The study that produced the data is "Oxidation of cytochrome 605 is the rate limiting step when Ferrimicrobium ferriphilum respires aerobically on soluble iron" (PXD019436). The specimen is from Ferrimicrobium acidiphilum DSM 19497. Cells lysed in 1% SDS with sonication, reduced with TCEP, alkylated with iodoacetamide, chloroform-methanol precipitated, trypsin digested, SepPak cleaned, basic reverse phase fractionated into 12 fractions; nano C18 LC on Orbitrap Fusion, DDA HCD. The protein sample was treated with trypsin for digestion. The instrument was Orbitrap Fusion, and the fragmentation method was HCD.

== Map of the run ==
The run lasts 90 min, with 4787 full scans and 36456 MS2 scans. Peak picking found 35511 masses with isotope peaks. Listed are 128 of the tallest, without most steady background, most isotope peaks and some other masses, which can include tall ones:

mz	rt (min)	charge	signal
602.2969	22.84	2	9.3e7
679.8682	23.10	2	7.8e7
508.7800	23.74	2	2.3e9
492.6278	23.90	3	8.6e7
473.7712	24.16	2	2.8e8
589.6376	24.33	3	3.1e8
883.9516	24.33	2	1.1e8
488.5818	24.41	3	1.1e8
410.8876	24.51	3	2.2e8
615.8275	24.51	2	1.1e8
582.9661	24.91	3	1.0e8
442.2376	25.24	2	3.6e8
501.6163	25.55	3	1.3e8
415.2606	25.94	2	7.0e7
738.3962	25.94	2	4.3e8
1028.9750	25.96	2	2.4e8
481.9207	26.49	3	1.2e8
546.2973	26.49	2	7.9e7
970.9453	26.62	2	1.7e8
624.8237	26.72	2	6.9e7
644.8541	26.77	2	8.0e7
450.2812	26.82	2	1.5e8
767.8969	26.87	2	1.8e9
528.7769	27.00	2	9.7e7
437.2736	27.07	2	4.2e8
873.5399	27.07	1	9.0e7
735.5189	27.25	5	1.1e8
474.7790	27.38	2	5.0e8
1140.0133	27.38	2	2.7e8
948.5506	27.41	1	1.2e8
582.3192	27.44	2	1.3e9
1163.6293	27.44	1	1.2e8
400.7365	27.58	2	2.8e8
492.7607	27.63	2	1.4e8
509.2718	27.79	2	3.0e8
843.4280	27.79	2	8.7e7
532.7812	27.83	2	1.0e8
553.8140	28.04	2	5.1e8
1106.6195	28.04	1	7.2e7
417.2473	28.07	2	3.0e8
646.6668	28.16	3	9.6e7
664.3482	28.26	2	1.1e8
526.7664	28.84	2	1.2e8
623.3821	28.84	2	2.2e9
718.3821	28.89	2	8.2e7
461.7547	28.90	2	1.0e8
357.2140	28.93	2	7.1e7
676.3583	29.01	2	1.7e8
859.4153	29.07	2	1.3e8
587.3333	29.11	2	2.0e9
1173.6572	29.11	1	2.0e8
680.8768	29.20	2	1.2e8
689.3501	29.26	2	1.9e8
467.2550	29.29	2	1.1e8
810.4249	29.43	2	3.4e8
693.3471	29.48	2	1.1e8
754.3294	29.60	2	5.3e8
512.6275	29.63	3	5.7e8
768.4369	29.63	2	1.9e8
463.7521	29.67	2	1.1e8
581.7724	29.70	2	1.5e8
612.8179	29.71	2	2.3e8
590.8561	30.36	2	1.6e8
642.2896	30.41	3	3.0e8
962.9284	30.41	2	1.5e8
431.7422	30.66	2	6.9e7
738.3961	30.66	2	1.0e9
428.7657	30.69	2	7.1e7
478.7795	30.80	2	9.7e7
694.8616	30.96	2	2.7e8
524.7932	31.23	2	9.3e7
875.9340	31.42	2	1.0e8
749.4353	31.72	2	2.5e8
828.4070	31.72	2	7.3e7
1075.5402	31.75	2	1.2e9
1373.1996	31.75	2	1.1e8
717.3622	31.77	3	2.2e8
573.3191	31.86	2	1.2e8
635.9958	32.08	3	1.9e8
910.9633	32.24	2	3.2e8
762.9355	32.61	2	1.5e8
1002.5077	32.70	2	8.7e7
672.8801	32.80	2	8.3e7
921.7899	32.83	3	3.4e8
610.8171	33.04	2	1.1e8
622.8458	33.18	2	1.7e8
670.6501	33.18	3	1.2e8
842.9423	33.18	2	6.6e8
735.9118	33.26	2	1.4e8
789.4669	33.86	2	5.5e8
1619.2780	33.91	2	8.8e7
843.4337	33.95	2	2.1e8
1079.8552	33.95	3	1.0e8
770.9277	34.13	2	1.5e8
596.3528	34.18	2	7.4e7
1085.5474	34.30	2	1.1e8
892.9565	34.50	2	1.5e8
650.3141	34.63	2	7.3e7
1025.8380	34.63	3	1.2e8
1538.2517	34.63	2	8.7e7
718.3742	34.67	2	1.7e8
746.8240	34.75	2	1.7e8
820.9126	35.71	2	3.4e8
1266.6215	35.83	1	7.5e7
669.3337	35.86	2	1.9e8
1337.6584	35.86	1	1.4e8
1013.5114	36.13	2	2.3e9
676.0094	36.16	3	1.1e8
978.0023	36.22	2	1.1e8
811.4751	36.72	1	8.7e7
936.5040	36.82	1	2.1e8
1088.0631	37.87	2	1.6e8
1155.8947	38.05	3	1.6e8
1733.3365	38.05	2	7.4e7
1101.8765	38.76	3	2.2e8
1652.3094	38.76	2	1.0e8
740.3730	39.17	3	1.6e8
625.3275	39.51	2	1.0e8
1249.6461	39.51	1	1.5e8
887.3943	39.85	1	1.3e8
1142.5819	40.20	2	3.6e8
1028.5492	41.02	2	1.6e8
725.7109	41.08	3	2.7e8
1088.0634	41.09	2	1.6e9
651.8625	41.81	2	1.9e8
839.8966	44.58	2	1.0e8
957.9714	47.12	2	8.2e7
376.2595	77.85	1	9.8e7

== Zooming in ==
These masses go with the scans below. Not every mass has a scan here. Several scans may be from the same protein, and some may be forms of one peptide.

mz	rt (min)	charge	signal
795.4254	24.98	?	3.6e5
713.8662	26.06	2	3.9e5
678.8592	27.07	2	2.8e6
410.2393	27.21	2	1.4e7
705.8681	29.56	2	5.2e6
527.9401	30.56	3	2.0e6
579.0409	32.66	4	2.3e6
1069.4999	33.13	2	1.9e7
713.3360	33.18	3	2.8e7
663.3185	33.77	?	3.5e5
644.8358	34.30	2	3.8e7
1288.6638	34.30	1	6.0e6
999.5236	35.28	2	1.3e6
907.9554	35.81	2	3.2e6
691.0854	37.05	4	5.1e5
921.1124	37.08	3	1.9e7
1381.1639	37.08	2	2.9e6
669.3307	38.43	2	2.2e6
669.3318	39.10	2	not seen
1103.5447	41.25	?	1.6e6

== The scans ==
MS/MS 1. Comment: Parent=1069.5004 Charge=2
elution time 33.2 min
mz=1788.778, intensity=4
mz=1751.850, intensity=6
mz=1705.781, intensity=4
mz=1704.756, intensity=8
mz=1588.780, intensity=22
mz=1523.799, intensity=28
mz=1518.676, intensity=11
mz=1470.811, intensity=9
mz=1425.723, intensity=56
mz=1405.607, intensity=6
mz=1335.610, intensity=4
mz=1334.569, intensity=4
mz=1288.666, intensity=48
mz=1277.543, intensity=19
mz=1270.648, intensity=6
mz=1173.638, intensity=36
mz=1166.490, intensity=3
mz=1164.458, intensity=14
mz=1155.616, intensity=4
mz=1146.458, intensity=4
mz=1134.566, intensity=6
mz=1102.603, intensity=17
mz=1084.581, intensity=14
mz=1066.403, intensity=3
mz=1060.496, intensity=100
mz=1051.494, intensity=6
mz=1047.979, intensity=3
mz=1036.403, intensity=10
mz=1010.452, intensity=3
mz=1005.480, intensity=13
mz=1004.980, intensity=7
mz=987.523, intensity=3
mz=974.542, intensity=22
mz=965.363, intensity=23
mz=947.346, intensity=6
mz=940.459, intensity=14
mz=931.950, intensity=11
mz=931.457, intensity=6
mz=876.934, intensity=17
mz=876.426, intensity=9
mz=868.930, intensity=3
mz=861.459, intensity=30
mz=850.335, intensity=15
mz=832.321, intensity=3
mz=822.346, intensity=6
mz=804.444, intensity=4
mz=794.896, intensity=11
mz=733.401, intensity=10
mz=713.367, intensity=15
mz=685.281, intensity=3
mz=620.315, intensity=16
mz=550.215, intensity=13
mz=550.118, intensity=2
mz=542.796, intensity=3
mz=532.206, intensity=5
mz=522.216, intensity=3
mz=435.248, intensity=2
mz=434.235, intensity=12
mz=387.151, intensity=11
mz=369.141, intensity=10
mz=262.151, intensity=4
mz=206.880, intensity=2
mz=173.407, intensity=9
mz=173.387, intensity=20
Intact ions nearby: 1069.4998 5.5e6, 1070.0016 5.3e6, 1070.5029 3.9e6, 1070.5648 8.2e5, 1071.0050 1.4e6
Proposed sequence: EEQYYHDAQLGALWTASR
Confidence: high, 99%
Assigned peaks: [(1060.496, "precursor-H2O(2+)"), (1425.723, "y13"), (1288.666, "y12"), (1173.638, "y11"), (861.459, "y8"), (965.363, "b7"), (974.542, "y9"), (1588.780, "y14"), (1277.543, "b10"), (1102.603, "y10"), (876.934, "y15(2+) iso1"), (620.315, "y5"), (850.335, "b6"), (713.367, "y13(2+)"), (940.459, "y16(2+)"), (1164.458, "b9"), (1084.581, "y10-H2O"), (550.215, "b4"), (1005.480, "y17(2+) iso1"), (434.235, "y4"), (1518.676, "b13"), (387.151, "b3"), (931.950, "y16-NH3(2+)"), (794.896, "y14(2+)"), (1036.403, "b8"), (369.141, "b3-H2O"), (733.401, "y6"), (876.426, "y15(2+)"), (1704.756, "b14"), (1004.980, "y17(2+)"), (931.457, "y16-H2O(2+)"), (822.346, "a6"), (1405.607, "b12"), (1270.648, "y12-H2O"), (947.346, "b7-H2O"), (1751.850, "y15"), (532.206, "b4-H2O"), (1334.569, "b11"), (1155.616, "y11-H2O"), (804.444, "y7"), (262.151, "y2"), (1146.458, "b9-H2O"), (1788.778, "b15-NH3"), (542.796, "y10-H2O(2+)"), (832.321, "b6-H2O"), (522.216, "a4")]

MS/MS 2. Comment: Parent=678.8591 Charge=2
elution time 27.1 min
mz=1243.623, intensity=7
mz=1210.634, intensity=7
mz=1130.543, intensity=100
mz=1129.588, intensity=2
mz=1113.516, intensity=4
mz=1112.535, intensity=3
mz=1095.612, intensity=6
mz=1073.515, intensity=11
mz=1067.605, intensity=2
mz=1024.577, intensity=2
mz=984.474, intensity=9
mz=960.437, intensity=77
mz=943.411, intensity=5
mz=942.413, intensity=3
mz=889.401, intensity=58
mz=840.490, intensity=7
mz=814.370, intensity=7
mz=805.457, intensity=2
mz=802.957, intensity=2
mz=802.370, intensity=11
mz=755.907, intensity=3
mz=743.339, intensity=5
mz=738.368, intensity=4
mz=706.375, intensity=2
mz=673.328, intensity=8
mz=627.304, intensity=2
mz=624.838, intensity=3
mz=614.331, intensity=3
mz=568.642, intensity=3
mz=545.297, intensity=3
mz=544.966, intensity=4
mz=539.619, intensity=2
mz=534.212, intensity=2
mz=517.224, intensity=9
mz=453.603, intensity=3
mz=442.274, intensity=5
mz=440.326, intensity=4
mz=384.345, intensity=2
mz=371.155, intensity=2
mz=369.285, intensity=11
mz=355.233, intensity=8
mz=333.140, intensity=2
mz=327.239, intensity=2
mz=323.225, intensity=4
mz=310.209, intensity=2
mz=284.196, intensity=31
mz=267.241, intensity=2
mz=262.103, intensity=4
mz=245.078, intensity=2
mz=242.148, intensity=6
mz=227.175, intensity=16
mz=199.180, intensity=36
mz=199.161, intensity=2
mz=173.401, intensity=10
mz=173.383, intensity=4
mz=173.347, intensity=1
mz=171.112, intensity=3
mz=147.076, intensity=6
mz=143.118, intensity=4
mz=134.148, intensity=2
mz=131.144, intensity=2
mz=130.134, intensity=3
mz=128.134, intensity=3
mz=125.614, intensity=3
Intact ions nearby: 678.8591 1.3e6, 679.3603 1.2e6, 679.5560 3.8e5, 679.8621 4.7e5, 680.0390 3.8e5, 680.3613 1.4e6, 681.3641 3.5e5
Proposed sequence: LLGLASERPSADQ
Confidence: high, 99%
Assigned peaks: [(1130.543, "y11"), (960.437, "y9"), (889.401, "y8"), (199.180, "a2"), (284.196, "b3"), (227.175, "b2"), (1073.515, "y10"), (802.370, "y7"), (517.224, "y5"), (355.233, "internal-LGLA"), (673.328, "y6"), (840.490, "b8"), (1210.634, "b12"), (1243.623, "y12"), (242.148, "internal-GLA"), (147.076, "y1"), (1095.612, "b11"), (943.411, "y9-NH3"), (1113.516, "y11-NH3"), (262.103, "y2"), (143.118, "internal-LG-CO"), (1112.535, "y11-H2O"), (171.112, "internal-LG"), (1024.577, "b10"), (245.078, "y2-NH3"), (371.155, "internal-PSAD"), (333.140, "y3")]

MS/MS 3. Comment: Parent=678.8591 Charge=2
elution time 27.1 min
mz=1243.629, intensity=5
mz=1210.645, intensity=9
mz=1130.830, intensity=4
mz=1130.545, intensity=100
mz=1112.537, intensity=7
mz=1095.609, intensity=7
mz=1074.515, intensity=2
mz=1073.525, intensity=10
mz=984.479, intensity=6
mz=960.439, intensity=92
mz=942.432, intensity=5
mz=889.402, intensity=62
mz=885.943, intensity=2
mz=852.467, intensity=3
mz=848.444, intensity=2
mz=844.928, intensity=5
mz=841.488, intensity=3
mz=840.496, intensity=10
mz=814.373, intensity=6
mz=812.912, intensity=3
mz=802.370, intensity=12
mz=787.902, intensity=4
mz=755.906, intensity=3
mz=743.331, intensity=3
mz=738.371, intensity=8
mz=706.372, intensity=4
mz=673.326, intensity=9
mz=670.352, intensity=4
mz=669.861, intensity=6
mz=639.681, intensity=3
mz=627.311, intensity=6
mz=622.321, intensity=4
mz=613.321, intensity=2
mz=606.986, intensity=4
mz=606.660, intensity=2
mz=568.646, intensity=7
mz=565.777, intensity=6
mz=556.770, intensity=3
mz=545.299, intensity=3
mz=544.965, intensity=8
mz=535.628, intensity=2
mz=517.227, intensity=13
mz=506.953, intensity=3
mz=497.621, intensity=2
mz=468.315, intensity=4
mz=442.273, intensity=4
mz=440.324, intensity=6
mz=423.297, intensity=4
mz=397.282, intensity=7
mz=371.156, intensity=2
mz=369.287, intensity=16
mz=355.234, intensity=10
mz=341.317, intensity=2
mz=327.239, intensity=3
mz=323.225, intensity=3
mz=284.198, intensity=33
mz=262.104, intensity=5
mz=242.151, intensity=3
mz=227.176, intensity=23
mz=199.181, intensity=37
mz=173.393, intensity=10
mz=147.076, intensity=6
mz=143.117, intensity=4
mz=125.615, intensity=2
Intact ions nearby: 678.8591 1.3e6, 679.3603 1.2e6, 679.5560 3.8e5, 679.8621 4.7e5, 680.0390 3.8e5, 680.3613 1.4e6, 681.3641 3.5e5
The same precursor as scan 2 and at about the same time. The peaks in common include that scan's y5, y6, y7, y8, y9, y10, y11 and y12.
Proposed sequence: LLGLASERPSADQ
Confidence: high, 99%
Assigned peaks: [(1130.545, "y11"), (960.439, "y9"), (889.402, "y8"), (199.181, "a2"), (284.198, "b3"), (227.176, "b2"), (369.287, "a4"), (517.227, "y5"), (802.370, "y7"), (355.234, "internal-LGLA"), (840.496, "b8"), (1073.525, "y10"), (1210.645, "b12"), (673.326, "y6"), (1112.537, "y11-H2O"), (1095.609, "b11"), (397.282, "b4"), (565.777, "y11(2+)"), (669.861, "precursor-H2O(2+)"), (147.076, "y1"), (440.324, "a5"), (262.104, "y2"), (1243.629, "y12"), (942.432, "y9-H2O"), (622.321, "y12(2+)"), (670.352, "precursor-NH3(2+)"), (468.315, "b5"), (556.770, "y11-H2O(2+)"), (242.151, "internal-GLA"), (371.156, "internal-PSAD")]

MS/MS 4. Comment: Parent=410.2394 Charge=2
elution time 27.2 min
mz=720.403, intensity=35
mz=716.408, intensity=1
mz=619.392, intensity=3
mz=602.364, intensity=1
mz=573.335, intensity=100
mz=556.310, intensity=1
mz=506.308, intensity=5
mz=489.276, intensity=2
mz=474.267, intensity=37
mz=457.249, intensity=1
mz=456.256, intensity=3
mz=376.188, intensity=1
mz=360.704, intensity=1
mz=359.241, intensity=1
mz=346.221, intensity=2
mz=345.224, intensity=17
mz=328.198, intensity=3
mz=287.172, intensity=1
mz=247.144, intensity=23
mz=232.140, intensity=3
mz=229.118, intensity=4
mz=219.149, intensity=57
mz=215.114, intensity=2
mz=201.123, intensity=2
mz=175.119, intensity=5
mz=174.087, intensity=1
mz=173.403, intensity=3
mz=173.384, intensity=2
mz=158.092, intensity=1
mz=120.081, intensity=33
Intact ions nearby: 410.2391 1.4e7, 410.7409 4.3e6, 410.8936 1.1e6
Proposed sequence: VFVELGR
Confidence: high, 99%
Assigned peaks: [(573.335, "y5"), (219.149, "a2"), (474.267, "y4"), (720.403, "y6"), (120.081, "imm. F"), (247.144, "b2"), (345.224, "y3"), (175.119, "y1"), (229.118, "internal-VE"), (232.140, "y2"), (456.256, "y4-H2O"), (328.198, "b3-H2O"), (201.123, "internal-VE-CO"), (215.114, "y2-NH3"), (376.188, "internal-FVE"), (287.172, "y5(2+)"), (158.092, "y1-NH3"), (360.704, "y6(2+)"), (556.310, "y5-NH3"), (457.249, "b4-H2O")]

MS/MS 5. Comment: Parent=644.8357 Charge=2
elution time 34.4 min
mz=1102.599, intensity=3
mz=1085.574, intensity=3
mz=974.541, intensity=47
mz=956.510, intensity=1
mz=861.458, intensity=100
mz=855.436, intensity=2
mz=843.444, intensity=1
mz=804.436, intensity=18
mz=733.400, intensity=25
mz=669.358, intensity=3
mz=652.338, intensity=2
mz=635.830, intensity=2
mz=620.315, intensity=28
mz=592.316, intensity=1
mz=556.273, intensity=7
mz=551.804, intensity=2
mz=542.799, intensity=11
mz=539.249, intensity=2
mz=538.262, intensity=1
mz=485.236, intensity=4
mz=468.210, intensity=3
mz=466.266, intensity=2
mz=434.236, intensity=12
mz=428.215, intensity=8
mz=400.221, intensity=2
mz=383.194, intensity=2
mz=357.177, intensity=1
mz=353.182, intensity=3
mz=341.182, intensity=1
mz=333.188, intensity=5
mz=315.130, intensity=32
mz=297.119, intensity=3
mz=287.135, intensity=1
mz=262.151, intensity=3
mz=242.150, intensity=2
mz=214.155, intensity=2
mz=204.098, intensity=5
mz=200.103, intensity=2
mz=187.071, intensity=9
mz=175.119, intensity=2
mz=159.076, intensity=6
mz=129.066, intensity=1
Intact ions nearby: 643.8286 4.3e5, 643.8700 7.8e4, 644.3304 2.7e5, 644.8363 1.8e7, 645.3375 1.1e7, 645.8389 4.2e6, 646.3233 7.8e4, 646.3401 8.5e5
Against scan 1, the neutral mass is about 849.33 Da lighter. The peaks in common include that scan's y2, y4, y5, y6, y7, y8, y9 and y10. Shifted by that mass: scan 1's b8 to 187.071 (b2 here), b9 to 315.130 (b3 here), b10 to 428.215 (b4 here), b11 to 485.236 (b5 here), b12 to 556.273 (b6 here).
Proposed sequence: DAQLGALWTASR
Confidence: high, 99%
Assigned peaks: [(861.458, "y8"), (974.541, "y9"), (315.130, "b3"), (620.315, "y5"), (733.400, "y6"), (804.436, "y7"), (434.236, "y4"), (542.799, "y10-H2O(2+)"), (187.071, "b2"), (428.215, "b4"), (556.273, "b6"), (159.076, "a2"), (333.188, "y3"), (485.236, "b5"), (669.358, "b7"), (262.151, "y2"), (468.210, "b5-NH3"), (1102.599, "y10"), (297.119, "b3-H2O"), (1085.574, "y10-NH3"), (635.830, "precursor-H2O(2+)"), (242.150, "internal-QL"), (551.804, "y10(2+)"), (539.249, "b6-NH3"), (200.103, "internal-AQ"), (214.155, "internal-QL-CO"), (400.221, "a4"), (175.119, "y1"), (855.436, "b8"), (843.444, "y8-H2O"), (287.135, "a3"), (129.066, "internal-GA"), (538.262, "b6-H2O")]

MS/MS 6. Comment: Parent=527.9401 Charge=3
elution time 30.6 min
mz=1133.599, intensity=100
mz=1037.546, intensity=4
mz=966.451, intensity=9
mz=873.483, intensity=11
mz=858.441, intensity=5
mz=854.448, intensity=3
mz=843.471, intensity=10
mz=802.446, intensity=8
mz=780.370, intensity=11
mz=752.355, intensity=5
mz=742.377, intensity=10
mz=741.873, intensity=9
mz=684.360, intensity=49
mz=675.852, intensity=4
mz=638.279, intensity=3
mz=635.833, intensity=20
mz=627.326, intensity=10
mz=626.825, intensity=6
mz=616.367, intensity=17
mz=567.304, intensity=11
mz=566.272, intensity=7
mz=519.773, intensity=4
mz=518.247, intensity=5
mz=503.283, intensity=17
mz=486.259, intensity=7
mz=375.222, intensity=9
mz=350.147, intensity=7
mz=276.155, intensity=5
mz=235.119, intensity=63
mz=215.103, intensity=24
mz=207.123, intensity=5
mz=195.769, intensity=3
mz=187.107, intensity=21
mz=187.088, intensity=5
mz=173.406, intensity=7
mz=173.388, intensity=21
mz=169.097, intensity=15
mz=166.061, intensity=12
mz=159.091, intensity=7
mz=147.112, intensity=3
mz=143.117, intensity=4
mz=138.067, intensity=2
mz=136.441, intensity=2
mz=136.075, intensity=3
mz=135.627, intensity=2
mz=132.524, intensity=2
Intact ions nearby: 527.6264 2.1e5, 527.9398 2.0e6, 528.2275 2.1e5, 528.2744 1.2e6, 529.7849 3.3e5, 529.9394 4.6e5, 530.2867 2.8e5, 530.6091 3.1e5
Proposed sequence: VDPHPYAWIQVQ(deam)K
Confidence: high, 99%
Assigned peaks: [(1133.599, "y9"), (235.119, "internal-PH"), (684.360, "y11(2+)"), (215.103, "b2"), (187.107, "a2"), (635.833, "y10(2+)"), (616.367, "y5"), (503.283, "y4"), (567.304, "y9(2+)"), (873.483, "y7"), (780.370, "b7"), (742.377, "y12(2+) iso1"), (741.873, "y12(2+)"), (375.222, "y3"), (966.451, "b8"), (802.446, "y6"), (566.272, "internal-PHPYA"), (159.091, "imm. W"), (486.259, "y4-NH3"), (350.147, "internal-DPH"), (752.355, "internal-PHPYAW"), (207.123, "internal-PH-CO"), (276.155, "y2"), (675.852, "y11-NH3(2+)"), (136.075, "imm. Y"), (147.112, "y1")]

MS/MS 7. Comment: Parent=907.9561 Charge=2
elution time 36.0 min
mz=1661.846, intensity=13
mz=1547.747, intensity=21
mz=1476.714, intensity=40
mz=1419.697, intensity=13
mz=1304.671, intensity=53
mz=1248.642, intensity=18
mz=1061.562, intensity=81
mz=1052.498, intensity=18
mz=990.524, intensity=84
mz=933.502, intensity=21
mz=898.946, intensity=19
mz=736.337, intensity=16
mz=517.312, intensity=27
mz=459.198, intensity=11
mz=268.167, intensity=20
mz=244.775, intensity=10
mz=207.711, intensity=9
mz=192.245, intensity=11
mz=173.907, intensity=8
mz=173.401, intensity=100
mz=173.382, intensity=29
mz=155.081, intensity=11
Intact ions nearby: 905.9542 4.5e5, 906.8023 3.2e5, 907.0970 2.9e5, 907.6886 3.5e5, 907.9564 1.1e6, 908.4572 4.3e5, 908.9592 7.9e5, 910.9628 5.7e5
Proposed sequence: GPLAGDGWAGSTIDGALTR
Confidence: high, 99%
Assigned peaks: [(990.524, "y10"), (1061.562, "y11"), (1304.671, "y13"), (1476.714, "y15"), (517.312, "y5"), (1547.747, "y16"), (933.502, "y9"), (268.167, "b3"), (898.946, "precursor-H2O(2+)"), (736.337, "b8-H2O"), (1419.697, "y14"), (155.081, "b2")]

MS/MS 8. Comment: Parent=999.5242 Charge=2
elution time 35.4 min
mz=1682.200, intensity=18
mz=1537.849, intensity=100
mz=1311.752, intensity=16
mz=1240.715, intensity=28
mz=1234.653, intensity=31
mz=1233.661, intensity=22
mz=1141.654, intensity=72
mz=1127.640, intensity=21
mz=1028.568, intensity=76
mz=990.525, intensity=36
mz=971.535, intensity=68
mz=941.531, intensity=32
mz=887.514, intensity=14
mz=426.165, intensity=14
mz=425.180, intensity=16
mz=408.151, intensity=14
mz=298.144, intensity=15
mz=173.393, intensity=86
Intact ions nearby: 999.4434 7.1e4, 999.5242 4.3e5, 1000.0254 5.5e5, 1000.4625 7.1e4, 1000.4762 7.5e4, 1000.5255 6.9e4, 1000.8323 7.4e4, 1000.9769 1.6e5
Proposed sequence: QSGSTPEAVISPDLTSLAPK
Confidence: fairly high, 90%
Assigned peaks: [(1537.849, "y15"), (1028.568, "y10"), (1141.654, "y11"), (990.525, "precursor-H2O(2+)"), (941.531, "y9"), (1240.715, "y12"), (1311.752, "y13")]

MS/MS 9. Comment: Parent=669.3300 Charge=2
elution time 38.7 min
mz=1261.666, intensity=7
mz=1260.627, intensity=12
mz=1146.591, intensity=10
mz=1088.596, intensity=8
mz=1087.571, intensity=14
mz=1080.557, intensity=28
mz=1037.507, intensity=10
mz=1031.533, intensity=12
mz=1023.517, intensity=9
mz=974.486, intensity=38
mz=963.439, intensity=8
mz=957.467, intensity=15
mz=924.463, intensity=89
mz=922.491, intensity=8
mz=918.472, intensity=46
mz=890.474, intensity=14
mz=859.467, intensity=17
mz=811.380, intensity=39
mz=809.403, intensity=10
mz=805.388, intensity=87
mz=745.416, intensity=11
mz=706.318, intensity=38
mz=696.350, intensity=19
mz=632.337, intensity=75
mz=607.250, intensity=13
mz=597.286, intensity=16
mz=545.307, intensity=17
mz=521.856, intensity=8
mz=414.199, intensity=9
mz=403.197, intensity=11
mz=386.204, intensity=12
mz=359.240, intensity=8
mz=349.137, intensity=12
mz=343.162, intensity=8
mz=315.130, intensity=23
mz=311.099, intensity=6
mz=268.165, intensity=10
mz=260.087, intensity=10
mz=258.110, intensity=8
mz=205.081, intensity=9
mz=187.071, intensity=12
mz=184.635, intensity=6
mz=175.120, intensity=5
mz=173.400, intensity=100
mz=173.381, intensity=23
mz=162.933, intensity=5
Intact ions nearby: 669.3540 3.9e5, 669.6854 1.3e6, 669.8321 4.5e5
Proposed sequence: DAAGVLDVMAGYR
Confidence: high, 99%
Assigned peaks: [(924.463, "y8"), (811.380, "y7"), (1080.557, "y10"), (315.130, "b4"), (696.350, "y6"), (597.286, "y5"), (187.071, "b2"), (386.204, "a5"), (1023.517, "y9"), (414.199, "b5"), (258.110, "b3"), (175.120, "y1")]

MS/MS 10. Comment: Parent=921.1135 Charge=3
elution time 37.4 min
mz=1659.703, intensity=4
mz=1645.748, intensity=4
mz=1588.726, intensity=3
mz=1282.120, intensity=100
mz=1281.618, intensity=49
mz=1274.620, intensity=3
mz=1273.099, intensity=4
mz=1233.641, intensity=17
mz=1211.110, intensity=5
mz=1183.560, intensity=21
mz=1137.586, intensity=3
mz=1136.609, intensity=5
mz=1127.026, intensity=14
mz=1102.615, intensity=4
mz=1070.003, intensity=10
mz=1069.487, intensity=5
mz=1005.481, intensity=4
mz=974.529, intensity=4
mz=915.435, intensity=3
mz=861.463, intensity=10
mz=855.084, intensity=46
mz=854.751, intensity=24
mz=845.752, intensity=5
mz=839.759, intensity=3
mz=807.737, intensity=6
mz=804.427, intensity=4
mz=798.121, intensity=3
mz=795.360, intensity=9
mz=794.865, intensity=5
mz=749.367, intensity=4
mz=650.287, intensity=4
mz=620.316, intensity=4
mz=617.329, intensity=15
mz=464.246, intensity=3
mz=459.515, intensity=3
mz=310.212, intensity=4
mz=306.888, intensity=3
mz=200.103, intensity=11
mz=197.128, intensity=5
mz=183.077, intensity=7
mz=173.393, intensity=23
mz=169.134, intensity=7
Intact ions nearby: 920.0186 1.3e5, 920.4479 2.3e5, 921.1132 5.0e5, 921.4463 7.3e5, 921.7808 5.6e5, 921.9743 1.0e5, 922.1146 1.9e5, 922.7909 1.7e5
Against scan 1, this peptide measures about 623.33 Da heavier. Shared peaks include scan 1's y5, y7, y8, y9 and y10. Shifted by that mass: that scan's b8 to 1659.703 (b14 here).
Proposed sequence: AQPVIDEEQYYHDAQLGALWTASR
Confidence: fairly high, 90%
Assigned peaks: [(1282.120, "y22(2+) iso1"), (1281.618, "y22(2+)"), (855.084, "y22(3+) iso1"), (854.751, "y22(3+)"), (1183.560, "y20(2+)"), (1127.026, "y19(2+)"), (200.103, "b2"), (861.463, "y8"), (795.360, "b13(2+) iso1"), (183.077, "b2-NH3"), (794.865, "b13(2+)"), (1069.487, "y18(2+)"), (974.529, "y9"), (310.212, "internal-PVI"), (1273.099, "y22-NH3(2+)"), (1659.703, "b14"), (1102.615, "y10"), (620.316, "y5"), (804.427, "y7"), (915.435, "precursor-NH3(3+)")]

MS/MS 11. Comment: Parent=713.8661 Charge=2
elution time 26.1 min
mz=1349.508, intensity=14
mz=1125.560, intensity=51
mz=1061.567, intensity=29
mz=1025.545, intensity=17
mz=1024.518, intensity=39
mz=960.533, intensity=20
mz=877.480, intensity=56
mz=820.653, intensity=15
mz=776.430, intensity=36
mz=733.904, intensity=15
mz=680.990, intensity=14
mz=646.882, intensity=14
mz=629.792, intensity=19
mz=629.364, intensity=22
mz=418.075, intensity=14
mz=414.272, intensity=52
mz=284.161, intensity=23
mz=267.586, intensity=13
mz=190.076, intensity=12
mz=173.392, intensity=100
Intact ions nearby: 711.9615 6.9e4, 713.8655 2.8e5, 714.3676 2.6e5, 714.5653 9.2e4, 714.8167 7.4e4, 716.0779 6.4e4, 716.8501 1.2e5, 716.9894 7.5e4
Proposed sequence: STITM(ox)TFSQPVAK
Confidence: high, 99%
Assigned peaks: [(877.480, "y8"), (414.272, "y4"), (1125.560, "y10"), (1024.518, "y9"), (776.430, "y7"), (1061.567, "y10-CH4SO"), (284.161, "b3-H2O"), (629.364, "y6")]

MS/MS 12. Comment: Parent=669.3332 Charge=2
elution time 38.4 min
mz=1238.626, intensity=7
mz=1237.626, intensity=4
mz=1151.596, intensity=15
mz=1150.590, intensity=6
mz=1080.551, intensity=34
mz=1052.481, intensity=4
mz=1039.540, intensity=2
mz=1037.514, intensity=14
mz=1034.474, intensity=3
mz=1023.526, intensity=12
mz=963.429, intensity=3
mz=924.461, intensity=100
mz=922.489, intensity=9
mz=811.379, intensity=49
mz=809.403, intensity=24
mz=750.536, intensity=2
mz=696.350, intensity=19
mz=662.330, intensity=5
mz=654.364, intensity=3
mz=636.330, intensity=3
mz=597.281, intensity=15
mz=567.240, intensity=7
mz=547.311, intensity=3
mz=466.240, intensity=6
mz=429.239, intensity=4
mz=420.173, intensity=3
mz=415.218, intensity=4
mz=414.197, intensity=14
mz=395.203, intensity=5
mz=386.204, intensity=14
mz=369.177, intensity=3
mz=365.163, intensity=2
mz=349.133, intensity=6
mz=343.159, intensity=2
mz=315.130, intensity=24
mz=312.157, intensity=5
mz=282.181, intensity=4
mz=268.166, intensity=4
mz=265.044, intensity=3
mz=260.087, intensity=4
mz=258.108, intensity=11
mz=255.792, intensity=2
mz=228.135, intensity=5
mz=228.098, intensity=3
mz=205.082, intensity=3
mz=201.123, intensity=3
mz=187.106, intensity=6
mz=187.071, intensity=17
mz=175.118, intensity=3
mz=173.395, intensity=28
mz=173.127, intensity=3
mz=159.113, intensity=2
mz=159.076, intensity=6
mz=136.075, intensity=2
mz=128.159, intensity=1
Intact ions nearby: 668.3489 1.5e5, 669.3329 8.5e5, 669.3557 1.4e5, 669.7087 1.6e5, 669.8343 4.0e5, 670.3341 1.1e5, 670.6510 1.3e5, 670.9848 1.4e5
Same precursor as scan 9 and at about the same time. Shared peaks include scan 9's b5, y1, y5, y6, y7, y8, y9 and y10.
Proposed sequence: DAAGVLDVMAGYR
Confidence: fairly high, 90%
Assigned peaks: [(924.461, "y8"), (811.379, "y7"), (1080.551, "y10"), (315.130, "b4"), (696.350, "y6"), (187.071, "b2"), (597.281, "y5"), (1151.596, "y11"), (414.197, "b5"), (386.204, "a5"), (1023.526, "y9"), (258.108, "b3"), (466.240, "y4"), (159.076, "a2"), (395.203, "y3"), (228.135, "internal-AGV"), (175.118, "y1"), (136.075, "imm. Y")]

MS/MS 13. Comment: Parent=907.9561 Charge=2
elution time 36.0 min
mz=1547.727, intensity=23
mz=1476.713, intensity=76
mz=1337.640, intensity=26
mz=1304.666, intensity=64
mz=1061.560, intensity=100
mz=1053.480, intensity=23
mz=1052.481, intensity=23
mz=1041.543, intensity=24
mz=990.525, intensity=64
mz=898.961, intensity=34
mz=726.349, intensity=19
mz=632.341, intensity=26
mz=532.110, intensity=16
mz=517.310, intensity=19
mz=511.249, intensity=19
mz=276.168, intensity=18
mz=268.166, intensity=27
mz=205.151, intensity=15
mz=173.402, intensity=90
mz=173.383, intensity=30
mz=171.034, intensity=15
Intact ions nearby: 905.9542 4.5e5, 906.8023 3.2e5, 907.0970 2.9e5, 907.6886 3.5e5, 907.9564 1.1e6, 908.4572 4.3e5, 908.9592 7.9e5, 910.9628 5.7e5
The same precursor as scan 7 and at about the same time. Shared peaks include that scan's b3, y5, y10, y11, y13 and y15.
Proposed sequence: GPLAGDGWAGSTIDGALTR
Confidence: fairly high, 90%
Assigned peaks: [(1061.560, "y11"), (1476.713, "y15"), (1304.666, "y13"), (990.525, "y10"), (898.961, "precursor-H2O(2+)"), (268.166, "b3"), (632.341, "y6"), (1053.480, "b12-H2O iso1"), (1052.481, "b12-H2O"), (511.249, "b6"), (517.310, "y5"), (276.168, "y2")]

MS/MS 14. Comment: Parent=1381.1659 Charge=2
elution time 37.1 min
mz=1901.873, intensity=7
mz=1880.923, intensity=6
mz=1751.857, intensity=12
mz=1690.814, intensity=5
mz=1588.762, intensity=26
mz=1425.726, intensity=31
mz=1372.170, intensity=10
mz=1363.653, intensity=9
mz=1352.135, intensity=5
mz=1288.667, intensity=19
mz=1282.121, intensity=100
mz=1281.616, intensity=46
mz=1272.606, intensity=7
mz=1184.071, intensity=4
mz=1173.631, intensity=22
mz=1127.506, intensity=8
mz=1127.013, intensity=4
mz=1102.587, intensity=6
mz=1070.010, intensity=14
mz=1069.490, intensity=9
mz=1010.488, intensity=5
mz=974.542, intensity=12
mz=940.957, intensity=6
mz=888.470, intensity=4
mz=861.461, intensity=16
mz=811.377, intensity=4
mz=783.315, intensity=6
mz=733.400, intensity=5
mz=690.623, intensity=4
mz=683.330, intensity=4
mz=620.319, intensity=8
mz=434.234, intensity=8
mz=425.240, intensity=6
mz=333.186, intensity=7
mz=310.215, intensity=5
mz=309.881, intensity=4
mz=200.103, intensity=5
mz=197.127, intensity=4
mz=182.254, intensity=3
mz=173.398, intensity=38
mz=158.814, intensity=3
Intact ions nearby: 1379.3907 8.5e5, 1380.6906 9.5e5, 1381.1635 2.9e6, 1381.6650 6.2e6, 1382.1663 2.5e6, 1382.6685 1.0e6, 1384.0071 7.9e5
Same neutral mass as scan 10, at another charge and at about the same time. The peaks in common include scan 10's b2, y5, y8, y9, y18(2+), y19(2+) and y22(2+).
Proposed sequence: AQPVIDEEQYYHDAQLGALWTASR
Confidence: high, 99%
Assigned peaks: [(1282.121, "y22(2+) iso1"), (1281.616, "y22(2+)"), (1425.726, "y13"), (1588.762, "y14"), (1173.631, "y11"), (1288.667, "y12"), (861.461, "y8"), (1751.857, "y15"), (974.542, "y9"), (1372.170, "precursor-H2O(2+)"), (1069.490, "y18(2+)"), (434.234, "y4"), (1127.506, "y19(2+) iso1"), (620.319, "y5"), (333.186, "y3"), (1272.606, "y22-H2O(2+)"), (425.240, "internal-PVID"), (1102.587, "y10"), (1010.488, "b9"), (200.103, "b2"), (733.400, "y6"), (310.215, "internal-PVI"), (1127.013, "y19(2+)"), (197.127, "internal-PV")]

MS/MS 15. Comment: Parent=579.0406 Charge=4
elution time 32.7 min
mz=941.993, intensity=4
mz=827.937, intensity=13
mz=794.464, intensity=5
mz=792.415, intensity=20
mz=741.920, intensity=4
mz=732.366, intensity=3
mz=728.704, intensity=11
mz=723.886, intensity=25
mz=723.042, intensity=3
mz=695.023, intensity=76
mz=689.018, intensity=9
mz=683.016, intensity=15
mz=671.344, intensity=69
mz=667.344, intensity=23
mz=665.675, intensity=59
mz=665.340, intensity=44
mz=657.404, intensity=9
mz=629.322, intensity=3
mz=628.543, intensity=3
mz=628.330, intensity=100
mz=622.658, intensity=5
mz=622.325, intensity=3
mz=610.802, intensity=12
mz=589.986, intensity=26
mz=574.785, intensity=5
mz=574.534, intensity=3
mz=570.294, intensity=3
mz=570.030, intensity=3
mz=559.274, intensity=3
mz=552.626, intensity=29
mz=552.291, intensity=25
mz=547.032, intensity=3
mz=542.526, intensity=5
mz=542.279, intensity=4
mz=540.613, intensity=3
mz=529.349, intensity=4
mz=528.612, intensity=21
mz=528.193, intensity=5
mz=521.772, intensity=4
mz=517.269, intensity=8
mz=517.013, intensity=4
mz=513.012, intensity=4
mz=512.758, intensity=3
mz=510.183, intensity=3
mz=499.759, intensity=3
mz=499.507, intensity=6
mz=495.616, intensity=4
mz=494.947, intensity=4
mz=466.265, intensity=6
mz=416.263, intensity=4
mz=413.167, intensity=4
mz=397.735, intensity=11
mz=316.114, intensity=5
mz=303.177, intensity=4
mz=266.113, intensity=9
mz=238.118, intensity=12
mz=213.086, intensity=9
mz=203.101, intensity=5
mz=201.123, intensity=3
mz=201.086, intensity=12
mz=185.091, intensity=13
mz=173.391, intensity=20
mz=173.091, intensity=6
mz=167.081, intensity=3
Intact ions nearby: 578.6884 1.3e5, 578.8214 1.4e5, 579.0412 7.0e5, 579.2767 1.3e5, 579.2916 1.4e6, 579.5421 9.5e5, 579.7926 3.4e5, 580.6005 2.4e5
Proposed sequence: ETAEDIAHLLC(cam)EHHQLIGAR
Confidence: high, 99%
Assigned peaks: [(628.330, "y16(3+)"), (695.023, "y18(3+)"), (671.344, "y17(3+)"), (552.626, "y14(3+) iso1"), (589.986, "y15(3+)"), (723.886, "y12(2+)"), (552.291, "y14(3+)"), (667.344, "y11(2+)"), (528.612, "y13(3+)"), (792.415, "y13(2+)"), (827.937, "y14(2+)"), (201.086, "internal-AE"), (610.802, "y10(2+)"), (728.704, "y19(3+)"), (397.735, "y7(2+)"), (657.404, "y6"), (213.086, "b2-H2O"), (466.265, "y8(2+)"), (173.091, "internal-TA"), (316.114, "internal-AED"), (528.193, "b5-H2O"), (794.464, "y7"), (574.785, "precursor-NH3(4+)"), (203.101, "a2"), (529.349, "y5"), (303.177, "y3"), (941.993, "y16(2+)"), (413.167, "b4-H2O"), (416.263, "y4"), (574.534, "precursor-H2O(4+)")]

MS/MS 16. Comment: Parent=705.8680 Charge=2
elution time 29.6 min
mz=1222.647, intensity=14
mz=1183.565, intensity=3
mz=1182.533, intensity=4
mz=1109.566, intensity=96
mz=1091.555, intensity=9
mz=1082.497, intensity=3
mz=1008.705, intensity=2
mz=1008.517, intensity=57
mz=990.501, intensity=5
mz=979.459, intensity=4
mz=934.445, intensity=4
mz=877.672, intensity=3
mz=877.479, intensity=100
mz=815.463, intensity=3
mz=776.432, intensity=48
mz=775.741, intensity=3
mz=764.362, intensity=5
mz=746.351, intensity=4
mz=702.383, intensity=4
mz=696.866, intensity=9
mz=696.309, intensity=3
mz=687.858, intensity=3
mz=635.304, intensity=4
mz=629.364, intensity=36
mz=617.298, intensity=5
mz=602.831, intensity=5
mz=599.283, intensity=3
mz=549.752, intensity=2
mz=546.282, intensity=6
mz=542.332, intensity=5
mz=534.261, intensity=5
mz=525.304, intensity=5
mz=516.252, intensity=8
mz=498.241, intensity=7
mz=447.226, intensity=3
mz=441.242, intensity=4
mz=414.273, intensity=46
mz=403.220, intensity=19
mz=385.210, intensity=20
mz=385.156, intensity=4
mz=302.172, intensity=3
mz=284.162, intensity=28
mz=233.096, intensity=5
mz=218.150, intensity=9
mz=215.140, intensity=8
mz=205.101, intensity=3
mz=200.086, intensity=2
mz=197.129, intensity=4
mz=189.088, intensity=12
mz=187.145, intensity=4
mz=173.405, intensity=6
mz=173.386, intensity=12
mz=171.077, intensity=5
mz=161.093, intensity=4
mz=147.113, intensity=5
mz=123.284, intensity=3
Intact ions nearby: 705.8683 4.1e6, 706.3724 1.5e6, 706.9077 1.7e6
Compared with scan 11, the neutral mass is about 16.00 Da lighter. Recurring here: that scan's y4, y6, y7 and y8. Shifted by that mass: that scan's y9 to 1008.517, y10 to 1109.566.
Proposed sequence: STITMTFSQPVAK
Confidence: high, 99%
Assigned peaks: [(877.479, "y8"), (1109.566, "y10"), (1008.517, "y9"), (776.432, "y7"), (414.273, "y4"), (629.364, "y6"), (284.162, "b3-H2O"), (385.210, "b4-H2O"), (403.220, "b4"), (1222.647, "y11"), (189.088, "b2"), (218.150, "y2"), (696.866, "precursor-H2O(2+)"), (1091.555, "y10-H2O"), (215.140, "internal-TI"), (516.252, "b5-H2O"), (546.282, "y10-H2O(2+)"), (617.298, "b6-H2O"), (534.261, "b5"), (542.332, "y5"), (171.077, "b2-H2O"), (525.304, "y5-NH3"), (602.831, "y11-H2O(2+)"), (233.096, "internal-TM"), (764.362, "b7-H2O"), (147.113, "y1"), (635.304, "b6"), (187.145, "internal-TI-CO"), (979.459, "b9-H2O"), (161.093, "a2"), (197.129, "internal-PV"), (302.172, "b3"), (447.226, "internal-TITM"), (205.101, "internal-TM-CO")]

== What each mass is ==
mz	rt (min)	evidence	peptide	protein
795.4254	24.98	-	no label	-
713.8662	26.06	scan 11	STITM(ox)TFSQPVAK	L,D-transpeptidase catalytic domain (A0A0D8FX41)
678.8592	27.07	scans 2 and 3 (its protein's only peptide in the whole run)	LLGLASERPSADQ	Uncharacterized protein (A0A0D8FUY0) (rests on one peptide)
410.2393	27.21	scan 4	VFVELGR	nylA1
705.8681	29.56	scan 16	STITMTFSQPVAK	L,D-transpeptidase catalytic domain (A0A0D8FX41)
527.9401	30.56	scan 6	VDPHPYAWIQVQ(deam)K	L,D-transpeptidase catalytic domain (A0A0D8FX41)
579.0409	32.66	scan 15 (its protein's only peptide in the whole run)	ETAEDIAHLLC(cam)EHHQLIGAR	argF (rests on one peptide)
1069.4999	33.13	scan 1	EEQYYHDAQLGALWTASR	Cytochrome aa3 subunit 3 (A0A0D8FRA8)
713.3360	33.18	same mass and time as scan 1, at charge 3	EEQYYHDAQLGALWTASR	Cytochrome aa3 subunit 3 (A0A0D8FRA8)
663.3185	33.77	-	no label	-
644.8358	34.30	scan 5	DAQLGALWTASR	Cytochrome aa3 subunit 3 (A0A0D8FRA8)
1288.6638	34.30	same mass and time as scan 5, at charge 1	DAQLGALWTASR	Cytochrome aa3 subunit 3 (A0A0D8FRA8)
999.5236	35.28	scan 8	QSGSTPEAVISPDLTSLAPK	L,D-transpeptidase catalytic domain (A0A0D8FX41)
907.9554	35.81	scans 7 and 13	GPLAGDGWAGSTIDGALTR	nylA1
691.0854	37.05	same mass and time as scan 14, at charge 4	AQPVIDEEQYYHDAQLGALWTASR	Cytochrome aa3 subunit 3 (A0A0D8FRA8)
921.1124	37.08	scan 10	AQPVIDEEQYYHDAQLGALWTASR	Cytochrome aa3 subunit 3 (A0A0D8FRA8)
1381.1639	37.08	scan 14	AQPVIDEEQYYHDAQLGALWTASR	Cytochrome aa3 subunit 3 (A0A0D8FRA8)
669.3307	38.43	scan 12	DAAGVLDVMAGYR	nylA1
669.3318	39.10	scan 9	DAAGVLDVMAGYR	nylA1
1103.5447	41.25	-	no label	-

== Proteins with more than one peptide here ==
- Scans 1, 5, 10 and 14: 3 peptides of Cytochrome aa3 subunit 3 (FEAC_24980, A0A0D8FRA8). These scans cover residues 10-33 of its 219 residues.
- Scans 4, 7, 9, 12 and 13: 3 peptides of 6-aminohexanoate-cyclic-dimer hydrolase (nylA1, A0A0D8FVF4). These scans cover residues 197-215, 219-231 and 344-350 of its 482 residues.
- Scans 6, 8, 11 and 16: 3 peptides of L,D-transpeptidase catalytic domain (FEAC_13390, A0A0D8FX41). These scans cover residues 211-243 and 424-436 of its 549 residues.